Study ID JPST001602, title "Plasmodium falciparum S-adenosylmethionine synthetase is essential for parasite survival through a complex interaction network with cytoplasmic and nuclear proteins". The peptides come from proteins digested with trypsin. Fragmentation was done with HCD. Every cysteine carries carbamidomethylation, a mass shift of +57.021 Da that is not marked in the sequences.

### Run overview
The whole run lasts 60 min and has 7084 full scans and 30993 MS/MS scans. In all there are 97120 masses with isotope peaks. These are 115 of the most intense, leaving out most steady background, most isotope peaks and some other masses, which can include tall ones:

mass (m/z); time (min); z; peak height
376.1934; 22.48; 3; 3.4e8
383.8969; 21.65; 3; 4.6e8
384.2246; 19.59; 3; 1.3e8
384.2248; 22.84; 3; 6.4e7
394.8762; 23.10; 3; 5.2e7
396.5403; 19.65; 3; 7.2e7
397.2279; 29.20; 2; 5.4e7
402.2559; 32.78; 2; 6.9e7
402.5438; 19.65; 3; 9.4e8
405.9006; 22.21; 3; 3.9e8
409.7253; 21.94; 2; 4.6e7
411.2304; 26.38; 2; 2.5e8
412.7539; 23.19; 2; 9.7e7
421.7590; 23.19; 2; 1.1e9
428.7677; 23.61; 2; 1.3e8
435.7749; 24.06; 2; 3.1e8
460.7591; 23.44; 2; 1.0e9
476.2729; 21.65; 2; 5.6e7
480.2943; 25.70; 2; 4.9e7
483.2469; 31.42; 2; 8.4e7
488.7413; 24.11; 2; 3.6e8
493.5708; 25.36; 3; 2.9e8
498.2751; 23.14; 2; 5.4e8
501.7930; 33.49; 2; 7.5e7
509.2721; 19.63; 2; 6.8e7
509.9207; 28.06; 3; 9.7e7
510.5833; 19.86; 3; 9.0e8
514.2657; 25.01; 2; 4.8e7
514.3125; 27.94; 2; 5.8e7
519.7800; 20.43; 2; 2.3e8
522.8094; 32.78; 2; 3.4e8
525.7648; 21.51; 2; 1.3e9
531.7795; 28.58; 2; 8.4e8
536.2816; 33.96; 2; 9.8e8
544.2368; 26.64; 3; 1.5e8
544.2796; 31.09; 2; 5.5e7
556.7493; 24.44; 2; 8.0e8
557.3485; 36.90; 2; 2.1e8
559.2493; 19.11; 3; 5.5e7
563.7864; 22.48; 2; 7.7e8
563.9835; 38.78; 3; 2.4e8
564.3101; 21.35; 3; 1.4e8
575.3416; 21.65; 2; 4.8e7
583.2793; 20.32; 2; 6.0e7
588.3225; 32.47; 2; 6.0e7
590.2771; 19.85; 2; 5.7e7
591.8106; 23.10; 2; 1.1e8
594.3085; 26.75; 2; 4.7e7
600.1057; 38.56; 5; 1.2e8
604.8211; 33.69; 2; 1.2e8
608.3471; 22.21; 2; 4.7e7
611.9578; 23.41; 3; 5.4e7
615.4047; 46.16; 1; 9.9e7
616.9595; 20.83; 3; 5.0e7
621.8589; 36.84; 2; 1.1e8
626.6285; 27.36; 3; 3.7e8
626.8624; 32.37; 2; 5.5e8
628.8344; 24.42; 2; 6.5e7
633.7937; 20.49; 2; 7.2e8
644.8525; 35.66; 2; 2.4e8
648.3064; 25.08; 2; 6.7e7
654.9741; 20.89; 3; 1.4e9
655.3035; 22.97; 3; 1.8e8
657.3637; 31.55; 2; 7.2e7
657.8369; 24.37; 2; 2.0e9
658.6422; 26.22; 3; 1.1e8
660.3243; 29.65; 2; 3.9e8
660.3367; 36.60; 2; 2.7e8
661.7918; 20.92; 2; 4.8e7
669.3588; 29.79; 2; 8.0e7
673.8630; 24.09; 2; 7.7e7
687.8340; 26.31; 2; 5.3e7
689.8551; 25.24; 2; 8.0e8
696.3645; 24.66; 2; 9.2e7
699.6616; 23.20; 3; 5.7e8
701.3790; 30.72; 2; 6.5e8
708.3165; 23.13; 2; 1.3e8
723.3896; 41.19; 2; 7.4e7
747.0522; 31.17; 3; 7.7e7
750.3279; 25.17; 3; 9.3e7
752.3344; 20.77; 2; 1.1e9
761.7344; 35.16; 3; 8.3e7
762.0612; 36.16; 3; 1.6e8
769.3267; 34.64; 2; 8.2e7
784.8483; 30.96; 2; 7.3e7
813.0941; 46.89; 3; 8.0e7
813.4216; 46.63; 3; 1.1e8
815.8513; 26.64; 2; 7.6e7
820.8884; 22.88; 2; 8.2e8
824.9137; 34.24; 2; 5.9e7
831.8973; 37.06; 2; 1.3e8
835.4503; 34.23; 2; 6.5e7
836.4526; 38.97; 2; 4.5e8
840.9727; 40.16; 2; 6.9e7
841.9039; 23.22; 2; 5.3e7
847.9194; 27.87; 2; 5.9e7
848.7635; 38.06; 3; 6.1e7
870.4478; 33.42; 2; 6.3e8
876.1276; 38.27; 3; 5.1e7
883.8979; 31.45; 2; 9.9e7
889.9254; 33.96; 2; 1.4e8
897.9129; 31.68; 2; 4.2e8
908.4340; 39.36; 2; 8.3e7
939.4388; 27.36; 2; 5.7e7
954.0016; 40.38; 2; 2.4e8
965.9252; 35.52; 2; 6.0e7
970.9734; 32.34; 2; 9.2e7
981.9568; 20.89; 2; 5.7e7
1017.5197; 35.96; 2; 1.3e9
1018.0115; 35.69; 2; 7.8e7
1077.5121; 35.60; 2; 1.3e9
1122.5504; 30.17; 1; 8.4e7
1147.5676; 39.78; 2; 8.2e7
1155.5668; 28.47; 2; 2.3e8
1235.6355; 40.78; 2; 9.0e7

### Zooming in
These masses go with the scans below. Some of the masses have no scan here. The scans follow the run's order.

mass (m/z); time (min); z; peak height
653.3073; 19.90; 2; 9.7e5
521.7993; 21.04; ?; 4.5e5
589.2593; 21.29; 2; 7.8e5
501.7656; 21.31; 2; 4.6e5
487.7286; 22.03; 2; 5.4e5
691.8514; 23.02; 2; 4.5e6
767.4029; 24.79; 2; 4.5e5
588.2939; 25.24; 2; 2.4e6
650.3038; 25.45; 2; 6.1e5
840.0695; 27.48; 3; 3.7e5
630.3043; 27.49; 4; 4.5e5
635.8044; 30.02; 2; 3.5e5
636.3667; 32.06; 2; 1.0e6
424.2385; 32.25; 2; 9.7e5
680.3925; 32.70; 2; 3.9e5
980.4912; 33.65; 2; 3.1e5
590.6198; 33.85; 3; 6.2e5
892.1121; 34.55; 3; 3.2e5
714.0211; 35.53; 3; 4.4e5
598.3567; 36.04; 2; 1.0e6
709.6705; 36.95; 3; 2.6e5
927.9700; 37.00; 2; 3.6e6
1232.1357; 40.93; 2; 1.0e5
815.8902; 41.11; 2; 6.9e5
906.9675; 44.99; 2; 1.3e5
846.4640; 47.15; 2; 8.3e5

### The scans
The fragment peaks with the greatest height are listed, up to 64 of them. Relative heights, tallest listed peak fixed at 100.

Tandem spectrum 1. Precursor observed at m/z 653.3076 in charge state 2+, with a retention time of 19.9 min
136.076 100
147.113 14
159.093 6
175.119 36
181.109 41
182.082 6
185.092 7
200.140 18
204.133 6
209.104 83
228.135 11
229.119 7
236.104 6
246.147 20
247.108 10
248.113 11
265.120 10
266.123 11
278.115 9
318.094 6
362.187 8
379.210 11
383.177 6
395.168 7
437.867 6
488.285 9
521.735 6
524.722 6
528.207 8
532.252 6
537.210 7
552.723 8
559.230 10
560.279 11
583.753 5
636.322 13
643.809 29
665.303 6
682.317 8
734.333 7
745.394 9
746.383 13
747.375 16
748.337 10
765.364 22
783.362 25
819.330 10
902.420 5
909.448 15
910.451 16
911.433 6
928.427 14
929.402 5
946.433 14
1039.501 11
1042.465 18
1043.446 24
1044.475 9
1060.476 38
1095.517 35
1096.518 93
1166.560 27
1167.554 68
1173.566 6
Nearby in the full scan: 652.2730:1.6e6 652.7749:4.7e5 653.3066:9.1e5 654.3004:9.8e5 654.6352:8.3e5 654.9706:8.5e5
Ranked matches: {"QIHTSDTYNLN": "99%"}
Fragment matches: 136.076 (Y immonium) | 228.135 (y2-H2O) | 229.119 (y2-NH3) | 246.147 (y2) | 362.187 (b3-NH3) | 379.210 (b3) | 383.177 (b7-H2O++) | 521.735 (b9-H2O++) | 665.303 (b6-NH3) | 682.317 (b6) | 765.364 (b7-H2O) | 783.362 (b7) | 928.427 (b8-H2O) | 929.402 (b8-NH3) | 946.433 (b8) | 1042.465 (b9-H2O) | 1043.446 (b9-NH3) | 1060.476 (b9) | 1173.566 (b10)

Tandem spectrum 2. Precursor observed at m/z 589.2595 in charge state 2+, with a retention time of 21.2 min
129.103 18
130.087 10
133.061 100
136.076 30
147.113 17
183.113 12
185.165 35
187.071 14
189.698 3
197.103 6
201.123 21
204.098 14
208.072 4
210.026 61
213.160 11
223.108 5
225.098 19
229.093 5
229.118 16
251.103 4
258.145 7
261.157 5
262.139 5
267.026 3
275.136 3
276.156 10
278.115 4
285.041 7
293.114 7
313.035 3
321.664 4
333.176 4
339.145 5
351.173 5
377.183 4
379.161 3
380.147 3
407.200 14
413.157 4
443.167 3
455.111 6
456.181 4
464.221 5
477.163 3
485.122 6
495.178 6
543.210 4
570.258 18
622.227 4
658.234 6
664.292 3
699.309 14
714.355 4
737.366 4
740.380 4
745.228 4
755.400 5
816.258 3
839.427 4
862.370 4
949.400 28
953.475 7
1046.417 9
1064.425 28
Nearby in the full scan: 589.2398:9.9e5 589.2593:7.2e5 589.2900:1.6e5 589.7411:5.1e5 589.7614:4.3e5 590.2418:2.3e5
Ranked matches: {"IDSYEYMEK": "99%"}
Fragment matches: 129.103 (y1-H2O) | 130.087 (y1-NH3) | 136.076 (Y immonium) | 147.113 (y1) | 201.123 (a2) | 229.118 (b2) | 258.145 (y2-H2O) | 276.156 (y2) | 380.147 (SYE internal) | 407.200 (y3) | 543.210 (SYEY internal) | 570.258 (y4) | 699.309 (y5) | 862.370 (y6) | 949.400 (y7) | 1046.417 (y8-H2O) | 1064.425 (y8)

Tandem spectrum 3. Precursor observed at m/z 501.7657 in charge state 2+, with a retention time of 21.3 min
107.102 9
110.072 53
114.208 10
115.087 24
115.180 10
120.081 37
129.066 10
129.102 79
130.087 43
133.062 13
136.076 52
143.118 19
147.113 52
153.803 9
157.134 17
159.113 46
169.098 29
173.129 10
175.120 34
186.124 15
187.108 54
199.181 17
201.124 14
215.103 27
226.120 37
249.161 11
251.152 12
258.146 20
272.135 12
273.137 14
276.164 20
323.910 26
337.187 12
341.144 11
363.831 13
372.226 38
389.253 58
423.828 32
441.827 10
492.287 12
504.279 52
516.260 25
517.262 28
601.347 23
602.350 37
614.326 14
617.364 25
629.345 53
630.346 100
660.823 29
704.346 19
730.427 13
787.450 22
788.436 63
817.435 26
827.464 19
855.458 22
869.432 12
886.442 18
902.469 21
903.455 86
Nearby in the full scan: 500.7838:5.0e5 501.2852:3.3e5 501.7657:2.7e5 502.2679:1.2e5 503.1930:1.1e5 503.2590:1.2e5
Ranked matches: {"VDGNLN(+0.98)LTR": "99%"}
Fragment matches: 175.120 (y1) | 187.108 (a2) | 215.103 (b2) | 276.164 (y2) | 372.226 (y3-NH3) | 389.253 (y3) | 504.279 (y4) | 617.364 (y5) | 788.436 (y7) | 903.455 (y8)

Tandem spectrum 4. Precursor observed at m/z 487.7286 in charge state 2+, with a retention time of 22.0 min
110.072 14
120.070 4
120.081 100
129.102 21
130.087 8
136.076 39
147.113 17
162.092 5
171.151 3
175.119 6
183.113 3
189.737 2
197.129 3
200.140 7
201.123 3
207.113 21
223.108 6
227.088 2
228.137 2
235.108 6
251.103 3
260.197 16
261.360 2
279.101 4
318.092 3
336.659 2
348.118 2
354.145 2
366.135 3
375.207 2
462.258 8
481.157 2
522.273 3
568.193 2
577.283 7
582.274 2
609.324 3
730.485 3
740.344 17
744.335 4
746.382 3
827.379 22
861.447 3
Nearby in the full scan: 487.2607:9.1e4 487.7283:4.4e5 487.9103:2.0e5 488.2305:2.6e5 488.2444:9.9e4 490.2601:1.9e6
Ranked matches: {"FSYDSDLK": "99%"}
Fragment matches: 120.081 (F immonium) | 129.102 (y1-H2O) | 130.087 (y1-NH3) | 136.076 (Y immonium) | 147.113 (y1) | 207.113 (a2) | 223.108 (SY-CO internal) | 235.108 (b2) | 251.103 (SY internal) | 260.197 (y2) | 318.092 (DSD internal) | 462.258 (y4) | 481.157 (YDSD internal) | 577.283 (y5) | 740.344 (y6) | 827.379 (y7)

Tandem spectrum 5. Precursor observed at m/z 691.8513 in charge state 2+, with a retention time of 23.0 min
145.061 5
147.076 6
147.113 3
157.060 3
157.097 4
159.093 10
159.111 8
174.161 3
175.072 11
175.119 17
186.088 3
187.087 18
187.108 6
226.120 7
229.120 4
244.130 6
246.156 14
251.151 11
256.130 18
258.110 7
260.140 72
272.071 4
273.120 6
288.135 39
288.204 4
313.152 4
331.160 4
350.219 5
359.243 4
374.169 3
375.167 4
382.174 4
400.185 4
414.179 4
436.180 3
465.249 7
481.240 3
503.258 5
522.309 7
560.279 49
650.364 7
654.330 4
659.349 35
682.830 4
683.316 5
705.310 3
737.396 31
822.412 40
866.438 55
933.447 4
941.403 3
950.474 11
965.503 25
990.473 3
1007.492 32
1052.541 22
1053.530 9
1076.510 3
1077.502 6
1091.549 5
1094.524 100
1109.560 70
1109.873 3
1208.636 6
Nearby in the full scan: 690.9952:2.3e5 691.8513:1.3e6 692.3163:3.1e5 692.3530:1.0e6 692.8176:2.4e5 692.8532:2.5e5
Ranked matches: {"SSVGSVESQYAIR": "99%"}
Fragment matches: 147.076 (a2) | 157.060 (b2-H2O) | 175.072 (b2) | 175.119 (y1) | 226.120 (SVG-H2O internal) | 244.130 (SVG internal) | 256.130 (b3-H2O) | 288.204 (y2) | 313.152 (b4-H2O) | 331.160 (b4) | 359.243 (y3) | 400.185 (b5-H2O) | 522.309 (y4) | 650.364 (y5) | 737.396 (y6) | 866.438 (y7) | 965.503 (y8) | 1052.541 (y9) | 1091.549 (y10-H2O) | 1109.560 (y10) | 1208.636 (y11)

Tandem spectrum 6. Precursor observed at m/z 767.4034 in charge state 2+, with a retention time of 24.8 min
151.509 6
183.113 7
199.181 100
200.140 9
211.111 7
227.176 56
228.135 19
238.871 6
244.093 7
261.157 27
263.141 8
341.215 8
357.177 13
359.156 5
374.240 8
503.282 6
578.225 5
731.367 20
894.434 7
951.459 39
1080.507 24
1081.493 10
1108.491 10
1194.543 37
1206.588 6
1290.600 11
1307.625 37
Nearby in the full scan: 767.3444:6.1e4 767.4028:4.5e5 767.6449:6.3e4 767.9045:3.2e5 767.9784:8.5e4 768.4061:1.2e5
Ranked matches: {"IILNEGYNNEINK": "99%"}
Fragment matches: 199.181 (a2) | 200.140 (LN-CO internal) | 227.176 (b2) | 228.135 (LN internal) | 244.093 (NE internal) | 261.157 (y2) | 357.177 (LNE internal) | 374.240 (y3) | 503.282 (y4) | 731.367 (y6) | 894.434 (y7) | 951.459 (y8) | 1080.507 (y9) | 1194.543 (y10) | 1290.600 (y11-NH3) | 1307.625 (y11)

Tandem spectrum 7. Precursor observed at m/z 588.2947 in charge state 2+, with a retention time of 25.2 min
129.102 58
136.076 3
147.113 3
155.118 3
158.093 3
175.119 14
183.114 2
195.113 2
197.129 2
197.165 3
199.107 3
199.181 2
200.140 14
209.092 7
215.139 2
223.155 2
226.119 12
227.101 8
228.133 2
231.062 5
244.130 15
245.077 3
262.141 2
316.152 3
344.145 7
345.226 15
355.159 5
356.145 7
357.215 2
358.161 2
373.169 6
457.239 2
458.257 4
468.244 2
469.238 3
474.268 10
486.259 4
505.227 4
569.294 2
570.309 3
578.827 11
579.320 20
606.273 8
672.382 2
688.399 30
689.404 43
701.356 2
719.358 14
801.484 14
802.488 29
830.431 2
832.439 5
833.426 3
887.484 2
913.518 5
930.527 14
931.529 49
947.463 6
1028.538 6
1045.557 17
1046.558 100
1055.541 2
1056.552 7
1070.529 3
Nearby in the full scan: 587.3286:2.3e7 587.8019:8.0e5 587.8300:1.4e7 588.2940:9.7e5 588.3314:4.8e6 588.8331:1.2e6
Ranked matches: {"DDLILTGGEDK": "90%"}
Fragment matches: 129.102 (y1-H2O) | 147.113 (y1) | 231.062 (b2) | 244.130 (y2-H2O) | 262.141 (y2) | 316.152 (a3) | 344.145 (b3) | 373.169 (y3-H2O) | 505.227 (y5) | 570.309 (b5) | 606.273 (y6) | 701.356 (y7-H2O) | 719.358 (y7) | 832.439 (y8)

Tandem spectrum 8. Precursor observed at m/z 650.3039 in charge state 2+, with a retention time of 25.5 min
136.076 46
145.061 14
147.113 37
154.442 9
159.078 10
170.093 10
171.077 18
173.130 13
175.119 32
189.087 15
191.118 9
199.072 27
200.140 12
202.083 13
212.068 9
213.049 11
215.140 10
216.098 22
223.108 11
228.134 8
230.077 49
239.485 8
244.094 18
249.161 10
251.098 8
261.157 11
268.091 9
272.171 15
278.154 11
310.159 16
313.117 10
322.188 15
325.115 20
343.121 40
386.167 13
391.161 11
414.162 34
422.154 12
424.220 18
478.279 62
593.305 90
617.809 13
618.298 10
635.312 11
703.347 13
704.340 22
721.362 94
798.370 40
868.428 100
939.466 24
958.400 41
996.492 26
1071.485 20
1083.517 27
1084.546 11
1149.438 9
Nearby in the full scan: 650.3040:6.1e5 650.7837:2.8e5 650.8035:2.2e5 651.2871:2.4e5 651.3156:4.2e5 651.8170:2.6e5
Ranked matches: {"ESSGAFQN(+0.98)GVFR": "99%"}
Fragment matches: 145.061 (SG internal) | 175.119 (y1) | 189.087 (a2) | 199.072 (b2-H2O) | 216.098 (SGA internal) | 244.094 (QN(+0.98) internal) | 322.188 (y2) | 343.121 (b4-H2O) | 391.161 (FQN(+0.98) internal) | 414.162 (b5-H2O) | 478.279 (y4) | 593.305 (y5) | 704.340 (y6-NH3) | 721.362 (y6) | 868.428 (y7) | 939.466 (y8) | 996.492 (y9) | 1083.517 (y10)

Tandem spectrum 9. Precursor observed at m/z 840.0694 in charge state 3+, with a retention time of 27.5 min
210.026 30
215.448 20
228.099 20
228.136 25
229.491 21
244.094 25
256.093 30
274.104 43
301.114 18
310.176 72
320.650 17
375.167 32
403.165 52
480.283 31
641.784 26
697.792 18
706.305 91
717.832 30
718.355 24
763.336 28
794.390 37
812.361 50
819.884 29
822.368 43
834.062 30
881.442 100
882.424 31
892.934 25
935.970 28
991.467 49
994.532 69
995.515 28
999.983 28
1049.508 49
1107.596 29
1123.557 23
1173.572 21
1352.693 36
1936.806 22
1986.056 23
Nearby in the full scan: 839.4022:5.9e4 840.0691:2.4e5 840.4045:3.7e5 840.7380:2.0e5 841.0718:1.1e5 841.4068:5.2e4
Ranked matches: {"N(+0.98)GTFVQSHGTHDELLSAQDGIYK": "95%"}
Fragment matches: 228.136 (VQ internal) | 244.094 (QD internal) | 256.093 (b3-H2O) | 274.104 (b3) | 301.114 (QDG internal) | 310.176 (y2) | 403.165 (b4-H2O) | 480.283 (y4) | 641.784 (b12++) | 697.792 (b13-NH3++) | 706.305 (b13++) | 794.390 (y7) | 834.062 (p-H2O+++) | 881.442 (y8) | 991.467 (y18-NH3++) | 994.532 (y9) | 999.983 (y18++) | 1049.508 (y19++) | 1107.596 (y10) | 1173.572 (y21++)

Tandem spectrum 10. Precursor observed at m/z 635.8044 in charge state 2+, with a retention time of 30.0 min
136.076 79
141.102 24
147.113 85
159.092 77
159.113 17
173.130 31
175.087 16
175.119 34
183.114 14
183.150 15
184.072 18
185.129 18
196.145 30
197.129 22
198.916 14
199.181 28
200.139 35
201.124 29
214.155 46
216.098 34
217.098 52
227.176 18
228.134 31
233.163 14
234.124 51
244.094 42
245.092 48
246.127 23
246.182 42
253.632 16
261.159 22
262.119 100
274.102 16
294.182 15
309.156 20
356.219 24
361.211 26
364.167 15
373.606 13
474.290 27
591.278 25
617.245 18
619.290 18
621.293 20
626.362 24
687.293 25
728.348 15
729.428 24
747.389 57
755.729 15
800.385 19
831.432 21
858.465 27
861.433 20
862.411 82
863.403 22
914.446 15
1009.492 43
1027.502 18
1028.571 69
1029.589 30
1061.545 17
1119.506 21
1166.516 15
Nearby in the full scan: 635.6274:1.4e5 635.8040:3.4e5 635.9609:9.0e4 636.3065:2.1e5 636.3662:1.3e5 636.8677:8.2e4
Ranked matches: {"NEINLYDDFK": "80%"}
Fragment matches: 136.076 (Y immonium) | 147.113 (y1) | 216.098 (a2) | 244.094 (b2) | 294.182 (y2) | 687.293 (y5) | 800.385 (y6) | 1009.492 (y8-H2O) | 1027.502 (y8)

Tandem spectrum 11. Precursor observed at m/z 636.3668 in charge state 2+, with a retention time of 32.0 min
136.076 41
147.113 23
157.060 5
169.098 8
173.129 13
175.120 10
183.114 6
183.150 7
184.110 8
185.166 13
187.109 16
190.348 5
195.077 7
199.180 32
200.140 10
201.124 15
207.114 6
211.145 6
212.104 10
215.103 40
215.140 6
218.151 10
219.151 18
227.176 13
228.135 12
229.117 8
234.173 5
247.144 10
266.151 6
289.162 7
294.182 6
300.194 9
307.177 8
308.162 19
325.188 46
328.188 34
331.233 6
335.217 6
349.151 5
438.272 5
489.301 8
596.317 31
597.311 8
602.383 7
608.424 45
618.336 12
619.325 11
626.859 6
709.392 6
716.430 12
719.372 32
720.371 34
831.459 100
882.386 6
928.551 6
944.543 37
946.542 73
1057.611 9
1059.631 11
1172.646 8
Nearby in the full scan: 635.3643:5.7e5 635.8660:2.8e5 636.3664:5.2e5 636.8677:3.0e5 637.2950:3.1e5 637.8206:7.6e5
Ranked matches: {"VDLIN(+0.98)NLGTIAK": "95%", "VDLINN(+0.98)LGTIAK": "5%"}
The site of the modification is ambiguous.
Fragment matches for the leading candidate: 147.113 (y1) | 187.109 (a2) | 200.140 (y2-H2O) | 201.124 (y2-NH3) | 215.103 (b2) | 218.151 (y2) | 300.194 (a3) | 328.188 (b3) | 331.233 (y3) | 489.301 (y5) | 602.383 (y6) | 716.430 (y7) | 831.459 (y8) | 944.543 (y9) | 1057.611 (y10) | 1172.646 (y11)

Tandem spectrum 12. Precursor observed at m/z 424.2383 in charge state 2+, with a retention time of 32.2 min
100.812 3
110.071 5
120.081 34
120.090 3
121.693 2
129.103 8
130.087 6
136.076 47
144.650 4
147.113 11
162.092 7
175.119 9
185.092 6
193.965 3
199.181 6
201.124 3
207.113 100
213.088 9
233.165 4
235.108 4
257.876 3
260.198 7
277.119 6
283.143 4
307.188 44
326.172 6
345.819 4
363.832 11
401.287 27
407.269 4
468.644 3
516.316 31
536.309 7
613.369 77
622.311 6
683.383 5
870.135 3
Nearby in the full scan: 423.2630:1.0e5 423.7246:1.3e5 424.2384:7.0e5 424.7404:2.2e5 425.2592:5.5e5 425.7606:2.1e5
Ranked matches: {"SFPDLLR": "90%"}
Fragment matches: 120.081 (F immonium) | 175.119 (y1) | 185.092 (PD-CO internal) | 207.113 (a2) | 213.088 (PD internal) | 235.108 (b2) | 307.188 (y5++) | 326.172 (PDL internal) | 401.287 (y3) | 516.316 (y4) | 613.369 (y5)

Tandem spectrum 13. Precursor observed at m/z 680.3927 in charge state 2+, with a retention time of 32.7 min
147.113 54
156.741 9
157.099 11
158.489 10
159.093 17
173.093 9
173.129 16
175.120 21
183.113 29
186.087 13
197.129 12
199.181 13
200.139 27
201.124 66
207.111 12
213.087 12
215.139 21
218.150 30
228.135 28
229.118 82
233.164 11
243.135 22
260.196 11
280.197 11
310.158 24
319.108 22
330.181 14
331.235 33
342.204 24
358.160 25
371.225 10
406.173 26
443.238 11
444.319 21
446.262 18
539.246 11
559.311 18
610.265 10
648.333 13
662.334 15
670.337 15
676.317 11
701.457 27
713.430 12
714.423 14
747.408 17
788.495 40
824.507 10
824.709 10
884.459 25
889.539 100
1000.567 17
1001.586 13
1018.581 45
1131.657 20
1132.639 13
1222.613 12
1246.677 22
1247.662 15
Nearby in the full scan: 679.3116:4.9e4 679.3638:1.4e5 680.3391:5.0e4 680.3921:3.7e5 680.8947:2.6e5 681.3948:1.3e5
Ranked matches: {"IDLETSGSLIIAK": "99%"}
Fragment matches: 147.113 (y1) | 200.139 (y2-H2O) | 201.124 (a2) | 215.139 (LE-CO internal) | 218.150 (y2) | 229.118 (b2) | 243.135 (LE internal) | 331.235 (y3) | 342.204 (b3) | 358.160 (DLE internal) | 444.319 (y4) | 701.457 (y7) | 788.495 (y8) | 889.539 (y9) | 1000.567 (y10-H2O) | 1018.581 (y10) | 1131.657 (y11) | 1246.677 (y12)

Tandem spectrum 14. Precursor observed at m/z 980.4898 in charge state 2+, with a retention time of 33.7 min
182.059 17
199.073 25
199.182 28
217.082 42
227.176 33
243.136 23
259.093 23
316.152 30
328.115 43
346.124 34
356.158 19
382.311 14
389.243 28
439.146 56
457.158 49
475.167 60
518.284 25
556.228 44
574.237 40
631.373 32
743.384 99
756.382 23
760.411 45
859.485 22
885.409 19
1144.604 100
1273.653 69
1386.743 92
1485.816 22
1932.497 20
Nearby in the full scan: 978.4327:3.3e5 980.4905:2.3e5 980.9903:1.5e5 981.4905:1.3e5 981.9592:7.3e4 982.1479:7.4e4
Ranked matches: {"EESEVIEGEVVEIEIEK": "99%"}
Fragment matches: 199.073 (ES-H2O internal) | 217.082 (ES internal) | 243.136 (IE internal) | 259.093 (b2) | 316.152 (SEV internal) | 328.115 (b3-H2O) | 346.124 (b3) | 389.243 (y3) | 457.158 (b4-H2O) | 475.167 (b4) | 518.284 (y4) | 556.228 (b5-H2O) | 574.237 (b5) | 631.373 (y5) | 743.384 (y6-NH3) | 760.411 (y6) | 859.485 (y7) | 1144.604 (y10) | 1273.653 (y11) | 1386.743 (y12) | 1485.816 (y13)

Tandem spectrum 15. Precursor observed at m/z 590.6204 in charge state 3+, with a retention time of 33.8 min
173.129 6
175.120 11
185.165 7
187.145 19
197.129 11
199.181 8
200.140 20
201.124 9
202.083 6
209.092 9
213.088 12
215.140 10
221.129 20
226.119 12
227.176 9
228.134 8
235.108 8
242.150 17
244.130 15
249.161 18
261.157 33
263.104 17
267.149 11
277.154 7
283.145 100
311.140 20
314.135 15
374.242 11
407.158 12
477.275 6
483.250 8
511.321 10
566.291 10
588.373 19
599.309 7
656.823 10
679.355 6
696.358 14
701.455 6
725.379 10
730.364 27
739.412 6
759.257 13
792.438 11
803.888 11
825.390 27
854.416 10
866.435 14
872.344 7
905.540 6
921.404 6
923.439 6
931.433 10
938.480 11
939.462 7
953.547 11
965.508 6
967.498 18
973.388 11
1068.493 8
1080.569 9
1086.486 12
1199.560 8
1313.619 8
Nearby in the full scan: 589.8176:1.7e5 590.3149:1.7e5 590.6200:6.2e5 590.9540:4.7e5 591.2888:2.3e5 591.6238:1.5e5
Ranked matches: {"YFFDEDDHITLLNK": "99%"}
Fragment matches: 244.130 (y2-NH3) | 261.157 (y2) | 283.145 (a2) | 311.140 (b2) | 374.242 (y3) | 477.275 (y8++) | 588.373 (y5) | 599.309 (y10++) | 656.823 (y11++) | 701.455 (y6) | 730.364 (y12++) | 803.888 (y13++) | 953.547 (y8)

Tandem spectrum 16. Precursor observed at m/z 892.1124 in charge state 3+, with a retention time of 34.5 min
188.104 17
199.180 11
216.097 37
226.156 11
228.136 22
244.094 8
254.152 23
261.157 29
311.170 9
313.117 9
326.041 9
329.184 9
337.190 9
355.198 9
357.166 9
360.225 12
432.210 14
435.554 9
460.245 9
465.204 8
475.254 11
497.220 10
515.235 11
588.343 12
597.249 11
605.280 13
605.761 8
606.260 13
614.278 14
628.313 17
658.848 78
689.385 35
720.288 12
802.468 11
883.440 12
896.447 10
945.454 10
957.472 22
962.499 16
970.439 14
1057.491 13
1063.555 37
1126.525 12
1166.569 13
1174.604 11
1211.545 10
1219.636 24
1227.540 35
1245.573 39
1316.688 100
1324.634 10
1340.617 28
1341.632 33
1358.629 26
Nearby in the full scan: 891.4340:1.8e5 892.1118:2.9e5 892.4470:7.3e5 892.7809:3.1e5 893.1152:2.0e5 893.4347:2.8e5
Ranked matches: {"NTNEFNIHSSTIPGVTCITLDVNK": "99%"}
Fragment matches: 188.104 (a2) | 216.097 (b2) | 228.136 (NI internal) | 244.094 (NE internal) | 254.152 (PGV internal) | 261.157 (y2) | 313.117 (b3-NH3) | 355.198 (PGVT internal) | 360.225 (y3) | 475.254 (y4) | 588.343 (y5) | 606.260 (b5) | 614.278 (b11-H2O++) | 628.313 (PGVTCI internal) | 658.848 (y12++) | 689.385 (y6) | 720.288 (b6) | 802.468 (y7) | 962.499 (y8) | 970.439 (b8) | 1063.555 (y9) | 1219.636 (y11) | 1227.540 (b11-H2O) | 1316.688 (y12) | 1340.617 (b12-H2O) | 1341.632 (b12-H2O iso1) | 1358.629 (b12)

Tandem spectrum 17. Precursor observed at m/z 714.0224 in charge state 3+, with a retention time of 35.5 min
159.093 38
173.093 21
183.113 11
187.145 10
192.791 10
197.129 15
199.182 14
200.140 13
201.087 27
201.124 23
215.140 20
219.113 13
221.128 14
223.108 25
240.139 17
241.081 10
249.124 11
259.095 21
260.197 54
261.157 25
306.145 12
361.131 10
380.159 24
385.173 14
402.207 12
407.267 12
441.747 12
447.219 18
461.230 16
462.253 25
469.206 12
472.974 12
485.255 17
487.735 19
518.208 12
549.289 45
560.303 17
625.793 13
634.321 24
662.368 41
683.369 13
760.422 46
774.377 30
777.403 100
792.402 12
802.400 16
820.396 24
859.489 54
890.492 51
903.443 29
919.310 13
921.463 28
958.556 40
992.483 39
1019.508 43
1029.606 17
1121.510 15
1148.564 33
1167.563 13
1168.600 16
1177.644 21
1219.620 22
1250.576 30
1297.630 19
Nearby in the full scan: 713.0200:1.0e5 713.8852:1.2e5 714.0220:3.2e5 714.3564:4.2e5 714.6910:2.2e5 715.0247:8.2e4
Ranked matches: {"KAEASFWTAEEIDLSSDLK": "99%"}
Fragment matches: 159.093 (W immonium) | 173.093 (TA internal) | 183.113 (b2-NH3) | 200.140 (b2) | 201.087 (AE internal) | 201.124 (LS internal) | 241.081 (EE-H2O internal) | 259.095 (EE internal) | 260.197 (y2) | 306.145 (ASF internal) | 461.230 (b8++) | 462.253 (y4) | 487.735 (b9-H2O++) | 549.289 (y5) | 625.793 (b11++) | 634.321 (b6) | 662.368 (y6) | 777.403 (y7) | 792.402 (a7) | 802.400 (b7-H2O) | 820.396 (b7) | 890.492 (y8) | 903.443 (b8-H2O) | 921.463 (b8) | 992.483 (b9) | 1019.508 (y9) | 1121.510 (b10) | 1148.564 (y10) | 1219.620 (y11) | 1250.576 (b11)
Further peaks fit a co-eluting peptide: YSFAVVTVLGENK, 2+, precursor 713.89. Ions: 261.157 (y2) | 447.219 (y4) | 469.206 (b4) | 560.303 (y5) | 760.422 (y7) | 859.489 (y8) | 958.556 (y9)

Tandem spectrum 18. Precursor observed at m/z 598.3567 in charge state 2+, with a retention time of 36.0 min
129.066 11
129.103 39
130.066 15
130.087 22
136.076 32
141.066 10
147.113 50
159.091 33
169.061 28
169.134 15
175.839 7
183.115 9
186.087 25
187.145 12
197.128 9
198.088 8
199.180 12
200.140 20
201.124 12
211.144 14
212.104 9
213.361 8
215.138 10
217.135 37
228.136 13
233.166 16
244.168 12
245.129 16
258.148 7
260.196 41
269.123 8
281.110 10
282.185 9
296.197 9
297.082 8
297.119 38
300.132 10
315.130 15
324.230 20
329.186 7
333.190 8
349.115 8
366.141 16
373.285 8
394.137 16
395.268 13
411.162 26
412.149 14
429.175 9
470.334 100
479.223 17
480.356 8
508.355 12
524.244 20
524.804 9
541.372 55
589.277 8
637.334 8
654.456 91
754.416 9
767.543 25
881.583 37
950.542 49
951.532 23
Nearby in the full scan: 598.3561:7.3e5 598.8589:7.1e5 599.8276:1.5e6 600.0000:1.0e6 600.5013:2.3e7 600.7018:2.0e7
Ranked matches: {"EGQNILAPLLK": "99%"}
Fragment matches: 129.103 (y1-H2O) | 130.087 (y1-NH3) | 147.113 (y1) | 169.061 (b2-H2O) | 186.087 (GQ internal) | 200.140 (NI-CO internal) | 211.144 (PL internal) | 228.136 (NI internal) | 260.196 (y2) | 282.185 (LAP internal) | 297.119 (b3-H2O) | 300.132 (GQN internal) | 315.130 (b3) | 324.230 (PLL internal) | 373.285 (y3) | 395.268 (ILAP internal) | 411.162 (b4-H2O) | 412.149 (b4-NH3) | 429.175 (b4) | 470.334 (y4) | 524.244 (b5-H2O) | 541.372 (y5) | 637.334 (b6-H2O) | 654.456 (y6) | 767.543 (y7) | 881.583 (y8)

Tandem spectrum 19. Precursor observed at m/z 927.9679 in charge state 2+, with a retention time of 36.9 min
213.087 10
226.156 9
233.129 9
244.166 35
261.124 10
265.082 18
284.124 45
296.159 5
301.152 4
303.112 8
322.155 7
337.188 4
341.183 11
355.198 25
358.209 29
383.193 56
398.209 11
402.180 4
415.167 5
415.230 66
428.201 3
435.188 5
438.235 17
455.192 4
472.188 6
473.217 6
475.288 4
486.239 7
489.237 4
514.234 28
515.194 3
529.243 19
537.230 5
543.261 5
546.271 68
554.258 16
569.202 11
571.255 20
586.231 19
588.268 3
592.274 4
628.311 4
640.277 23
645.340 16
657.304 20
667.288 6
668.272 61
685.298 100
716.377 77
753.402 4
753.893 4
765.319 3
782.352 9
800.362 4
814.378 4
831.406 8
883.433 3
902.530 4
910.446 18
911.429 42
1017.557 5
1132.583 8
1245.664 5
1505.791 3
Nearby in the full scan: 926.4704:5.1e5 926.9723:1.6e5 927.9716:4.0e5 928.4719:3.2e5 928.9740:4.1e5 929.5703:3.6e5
Ranked matches: {"WYPYIDN(+0.98)GGTVIGLTGK": "50%"}
Fragment matches: 322.155 (a2) | 475.288 (y5) | 753.402 (y15++) | 902.530 (y10) | 1017.557 (y11) | 1132.583 (y12) | 1245.664 (y13) | 1505.791 (y15)

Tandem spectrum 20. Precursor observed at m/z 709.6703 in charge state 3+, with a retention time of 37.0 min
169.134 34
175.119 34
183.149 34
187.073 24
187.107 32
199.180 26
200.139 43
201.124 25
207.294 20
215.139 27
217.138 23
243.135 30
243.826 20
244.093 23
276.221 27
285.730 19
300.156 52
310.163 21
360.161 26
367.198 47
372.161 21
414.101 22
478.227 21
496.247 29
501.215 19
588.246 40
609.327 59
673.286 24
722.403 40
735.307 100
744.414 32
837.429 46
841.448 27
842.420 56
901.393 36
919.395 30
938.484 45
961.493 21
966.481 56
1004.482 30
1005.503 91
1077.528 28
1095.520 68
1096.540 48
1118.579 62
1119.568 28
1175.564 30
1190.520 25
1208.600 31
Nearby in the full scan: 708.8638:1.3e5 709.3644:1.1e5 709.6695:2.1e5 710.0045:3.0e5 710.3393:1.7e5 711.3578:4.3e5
Ranked matches: {"SFHSEFPSLEEDILEGYK": "99%"}
Fragment matches: 300.156 (LEG internal) | 367.198 (y3) | 372.161 (b3) | 478.227 (y4-H2O) | 496.247 (y4) | 588.246 (b5) | 609.327 (y5) | 722.403 (y6) | 735.307 (b6) | 837.429 (y7) | 901.393 (b8-H2O) | 919.395 (b8) | 966.481 (y8) | 1077.528 (y9-H2O) | 1095.520 (y9) | 1208.600 (y10)

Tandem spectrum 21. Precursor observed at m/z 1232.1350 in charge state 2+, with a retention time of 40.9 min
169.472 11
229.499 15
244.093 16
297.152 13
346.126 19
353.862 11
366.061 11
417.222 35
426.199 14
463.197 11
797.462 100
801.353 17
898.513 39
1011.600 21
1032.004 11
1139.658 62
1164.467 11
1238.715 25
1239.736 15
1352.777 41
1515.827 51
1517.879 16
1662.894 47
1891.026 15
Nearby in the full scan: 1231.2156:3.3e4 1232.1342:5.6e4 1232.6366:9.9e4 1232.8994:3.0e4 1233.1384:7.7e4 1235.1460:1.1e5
Ranked matches: {"ENVTEDIFYNVQLTPVAINAGR": "99%"}
Fragment matches: 244.093 (b2) | 346.126 (TED internal) | 417.222 (y4) | 426.199 (b4-H2O) | 797.462 (y8) | 801.353 (b7) | 898.513 (y9) | 1011.600 (y10) | 1139.658 (y11) | 1238.715 (y12) | 1352.777 (y13) | 1515.827 (y14) | 1662.894 (y15) | 1891.026 (y17)

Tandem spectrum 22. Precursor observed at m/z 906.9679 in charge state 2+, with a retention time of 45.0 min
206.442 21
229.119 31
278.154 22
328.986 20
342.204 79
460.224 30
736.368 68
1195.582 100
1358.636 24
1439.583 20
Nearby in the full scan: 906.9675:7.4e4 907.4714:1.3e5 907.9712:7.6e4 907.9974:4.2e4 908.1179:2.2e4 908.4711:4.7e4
Ranked matches: {"LDLLYPSFQPFVDMK": "90%"}
Fragment matches: 229.119 (b2) | 278.154 (y2) | 342.204 (b3) | 736.368 (y6) | 1195.582 (y10) | 1358.636 (y11)

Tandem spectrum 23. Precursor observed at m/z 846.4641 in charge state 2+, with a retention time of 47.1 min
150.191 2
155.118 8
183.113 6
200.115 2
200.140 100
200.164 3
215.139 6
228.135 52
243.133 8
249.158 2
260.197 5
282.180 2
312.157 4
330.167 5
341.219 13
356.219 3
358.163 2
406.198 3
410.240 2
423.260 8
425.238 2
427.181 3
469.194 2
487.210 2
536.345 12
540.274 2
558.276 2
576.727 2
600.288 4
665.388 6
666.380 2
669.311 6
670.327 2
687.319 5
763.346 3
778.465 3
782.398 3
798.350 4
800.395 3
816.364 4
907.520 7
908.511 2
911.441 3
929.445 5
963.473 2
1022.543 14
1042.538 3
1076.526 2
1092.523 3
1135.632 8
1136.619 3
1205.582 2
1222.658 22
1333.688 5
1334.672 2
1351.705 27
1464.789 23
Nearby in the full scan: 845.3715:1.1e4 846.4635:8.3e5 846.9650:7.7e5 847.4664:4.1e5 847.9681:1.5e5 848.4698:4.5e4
Ranked matches: {"NIIESLDELELYLK": "99%"}
Fragment matches: 200.140 (a2) | 215.139 (IE-CO internal) | 228.135 (b2) | 243.133 (IE internal) | 260.197 (y2) | 312.157 (IES-H2O internal) | 330.167 (IES internal) | 341.219 (b3) | 356.219 (IIE internal) | 358.163 (LDE internal) | 406.198 (ELY internal) | 423.260 (y3) | 536.345 (y4) | 665.388 (y5) | 778.465 (y6) | 907.520 (y7) | 1022.543 (y8) | 1135.632 (y9) | 1222.658 (y10) | 1333.688 (y11-H2O) | 1334.672 (y11-NH3) | 1351.705 (y11) | 1464.789 (y12)

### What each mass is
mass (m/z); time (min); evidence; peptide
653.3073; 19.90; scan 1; QIHTSDTYNLN
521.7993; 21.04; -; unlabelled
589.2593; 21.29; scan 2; IDSYEYMEK
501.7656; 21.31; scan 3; VDGNLN(+0.98)LTR
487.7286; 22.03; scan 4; FSYDSDLK
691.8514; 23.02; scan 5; SSVGSVESQYAIR
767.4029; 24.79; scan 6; IILNEGYNNEINK
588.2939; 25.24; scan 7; DDLILTGGEDK
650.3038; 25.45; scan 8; ESSGAFQN(+0.98)GVFR
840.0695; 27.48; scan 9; N(+0.98)GTFVQSHGTHDELLSAQDGIYK
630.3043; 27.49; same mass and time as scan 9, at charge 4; N(+0.98)GTFVQSHGTHDELLSAQDGIYK
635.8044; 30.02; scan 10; NEINLYDDFK (uncertain)
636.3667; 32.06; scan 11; VDLIN(+0.98)NLGTIAK (site uncertain)
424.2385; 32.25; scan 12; SFPDLLR
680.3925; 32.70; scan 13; IDLETSGSLIIAK
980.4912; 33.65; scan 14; EESEVIEGEVVEIEIEK
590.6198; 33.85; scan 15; YFFDEDDHITLLNK
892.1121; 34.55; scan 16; NTNEFNIHSSTIPGVTCITLDVNK
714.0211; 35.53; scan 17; KAEASFWTAEEIDLSSDLK
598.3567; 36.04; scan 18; EGQNILAPLLK
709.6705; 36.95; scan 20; SFHSEFPSLEEDILEGYK
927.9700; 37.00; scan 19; WYPYIDN(+0.98)GGTVIGLTGK (uncertain)
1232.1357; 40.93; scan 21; ENVTEDIFYNVQLTPVAINAGR
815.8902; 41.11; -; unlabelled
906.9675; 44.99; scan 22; LDLLYPSFQPFVDMK
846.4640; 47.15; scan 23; NIIESLDELELYLK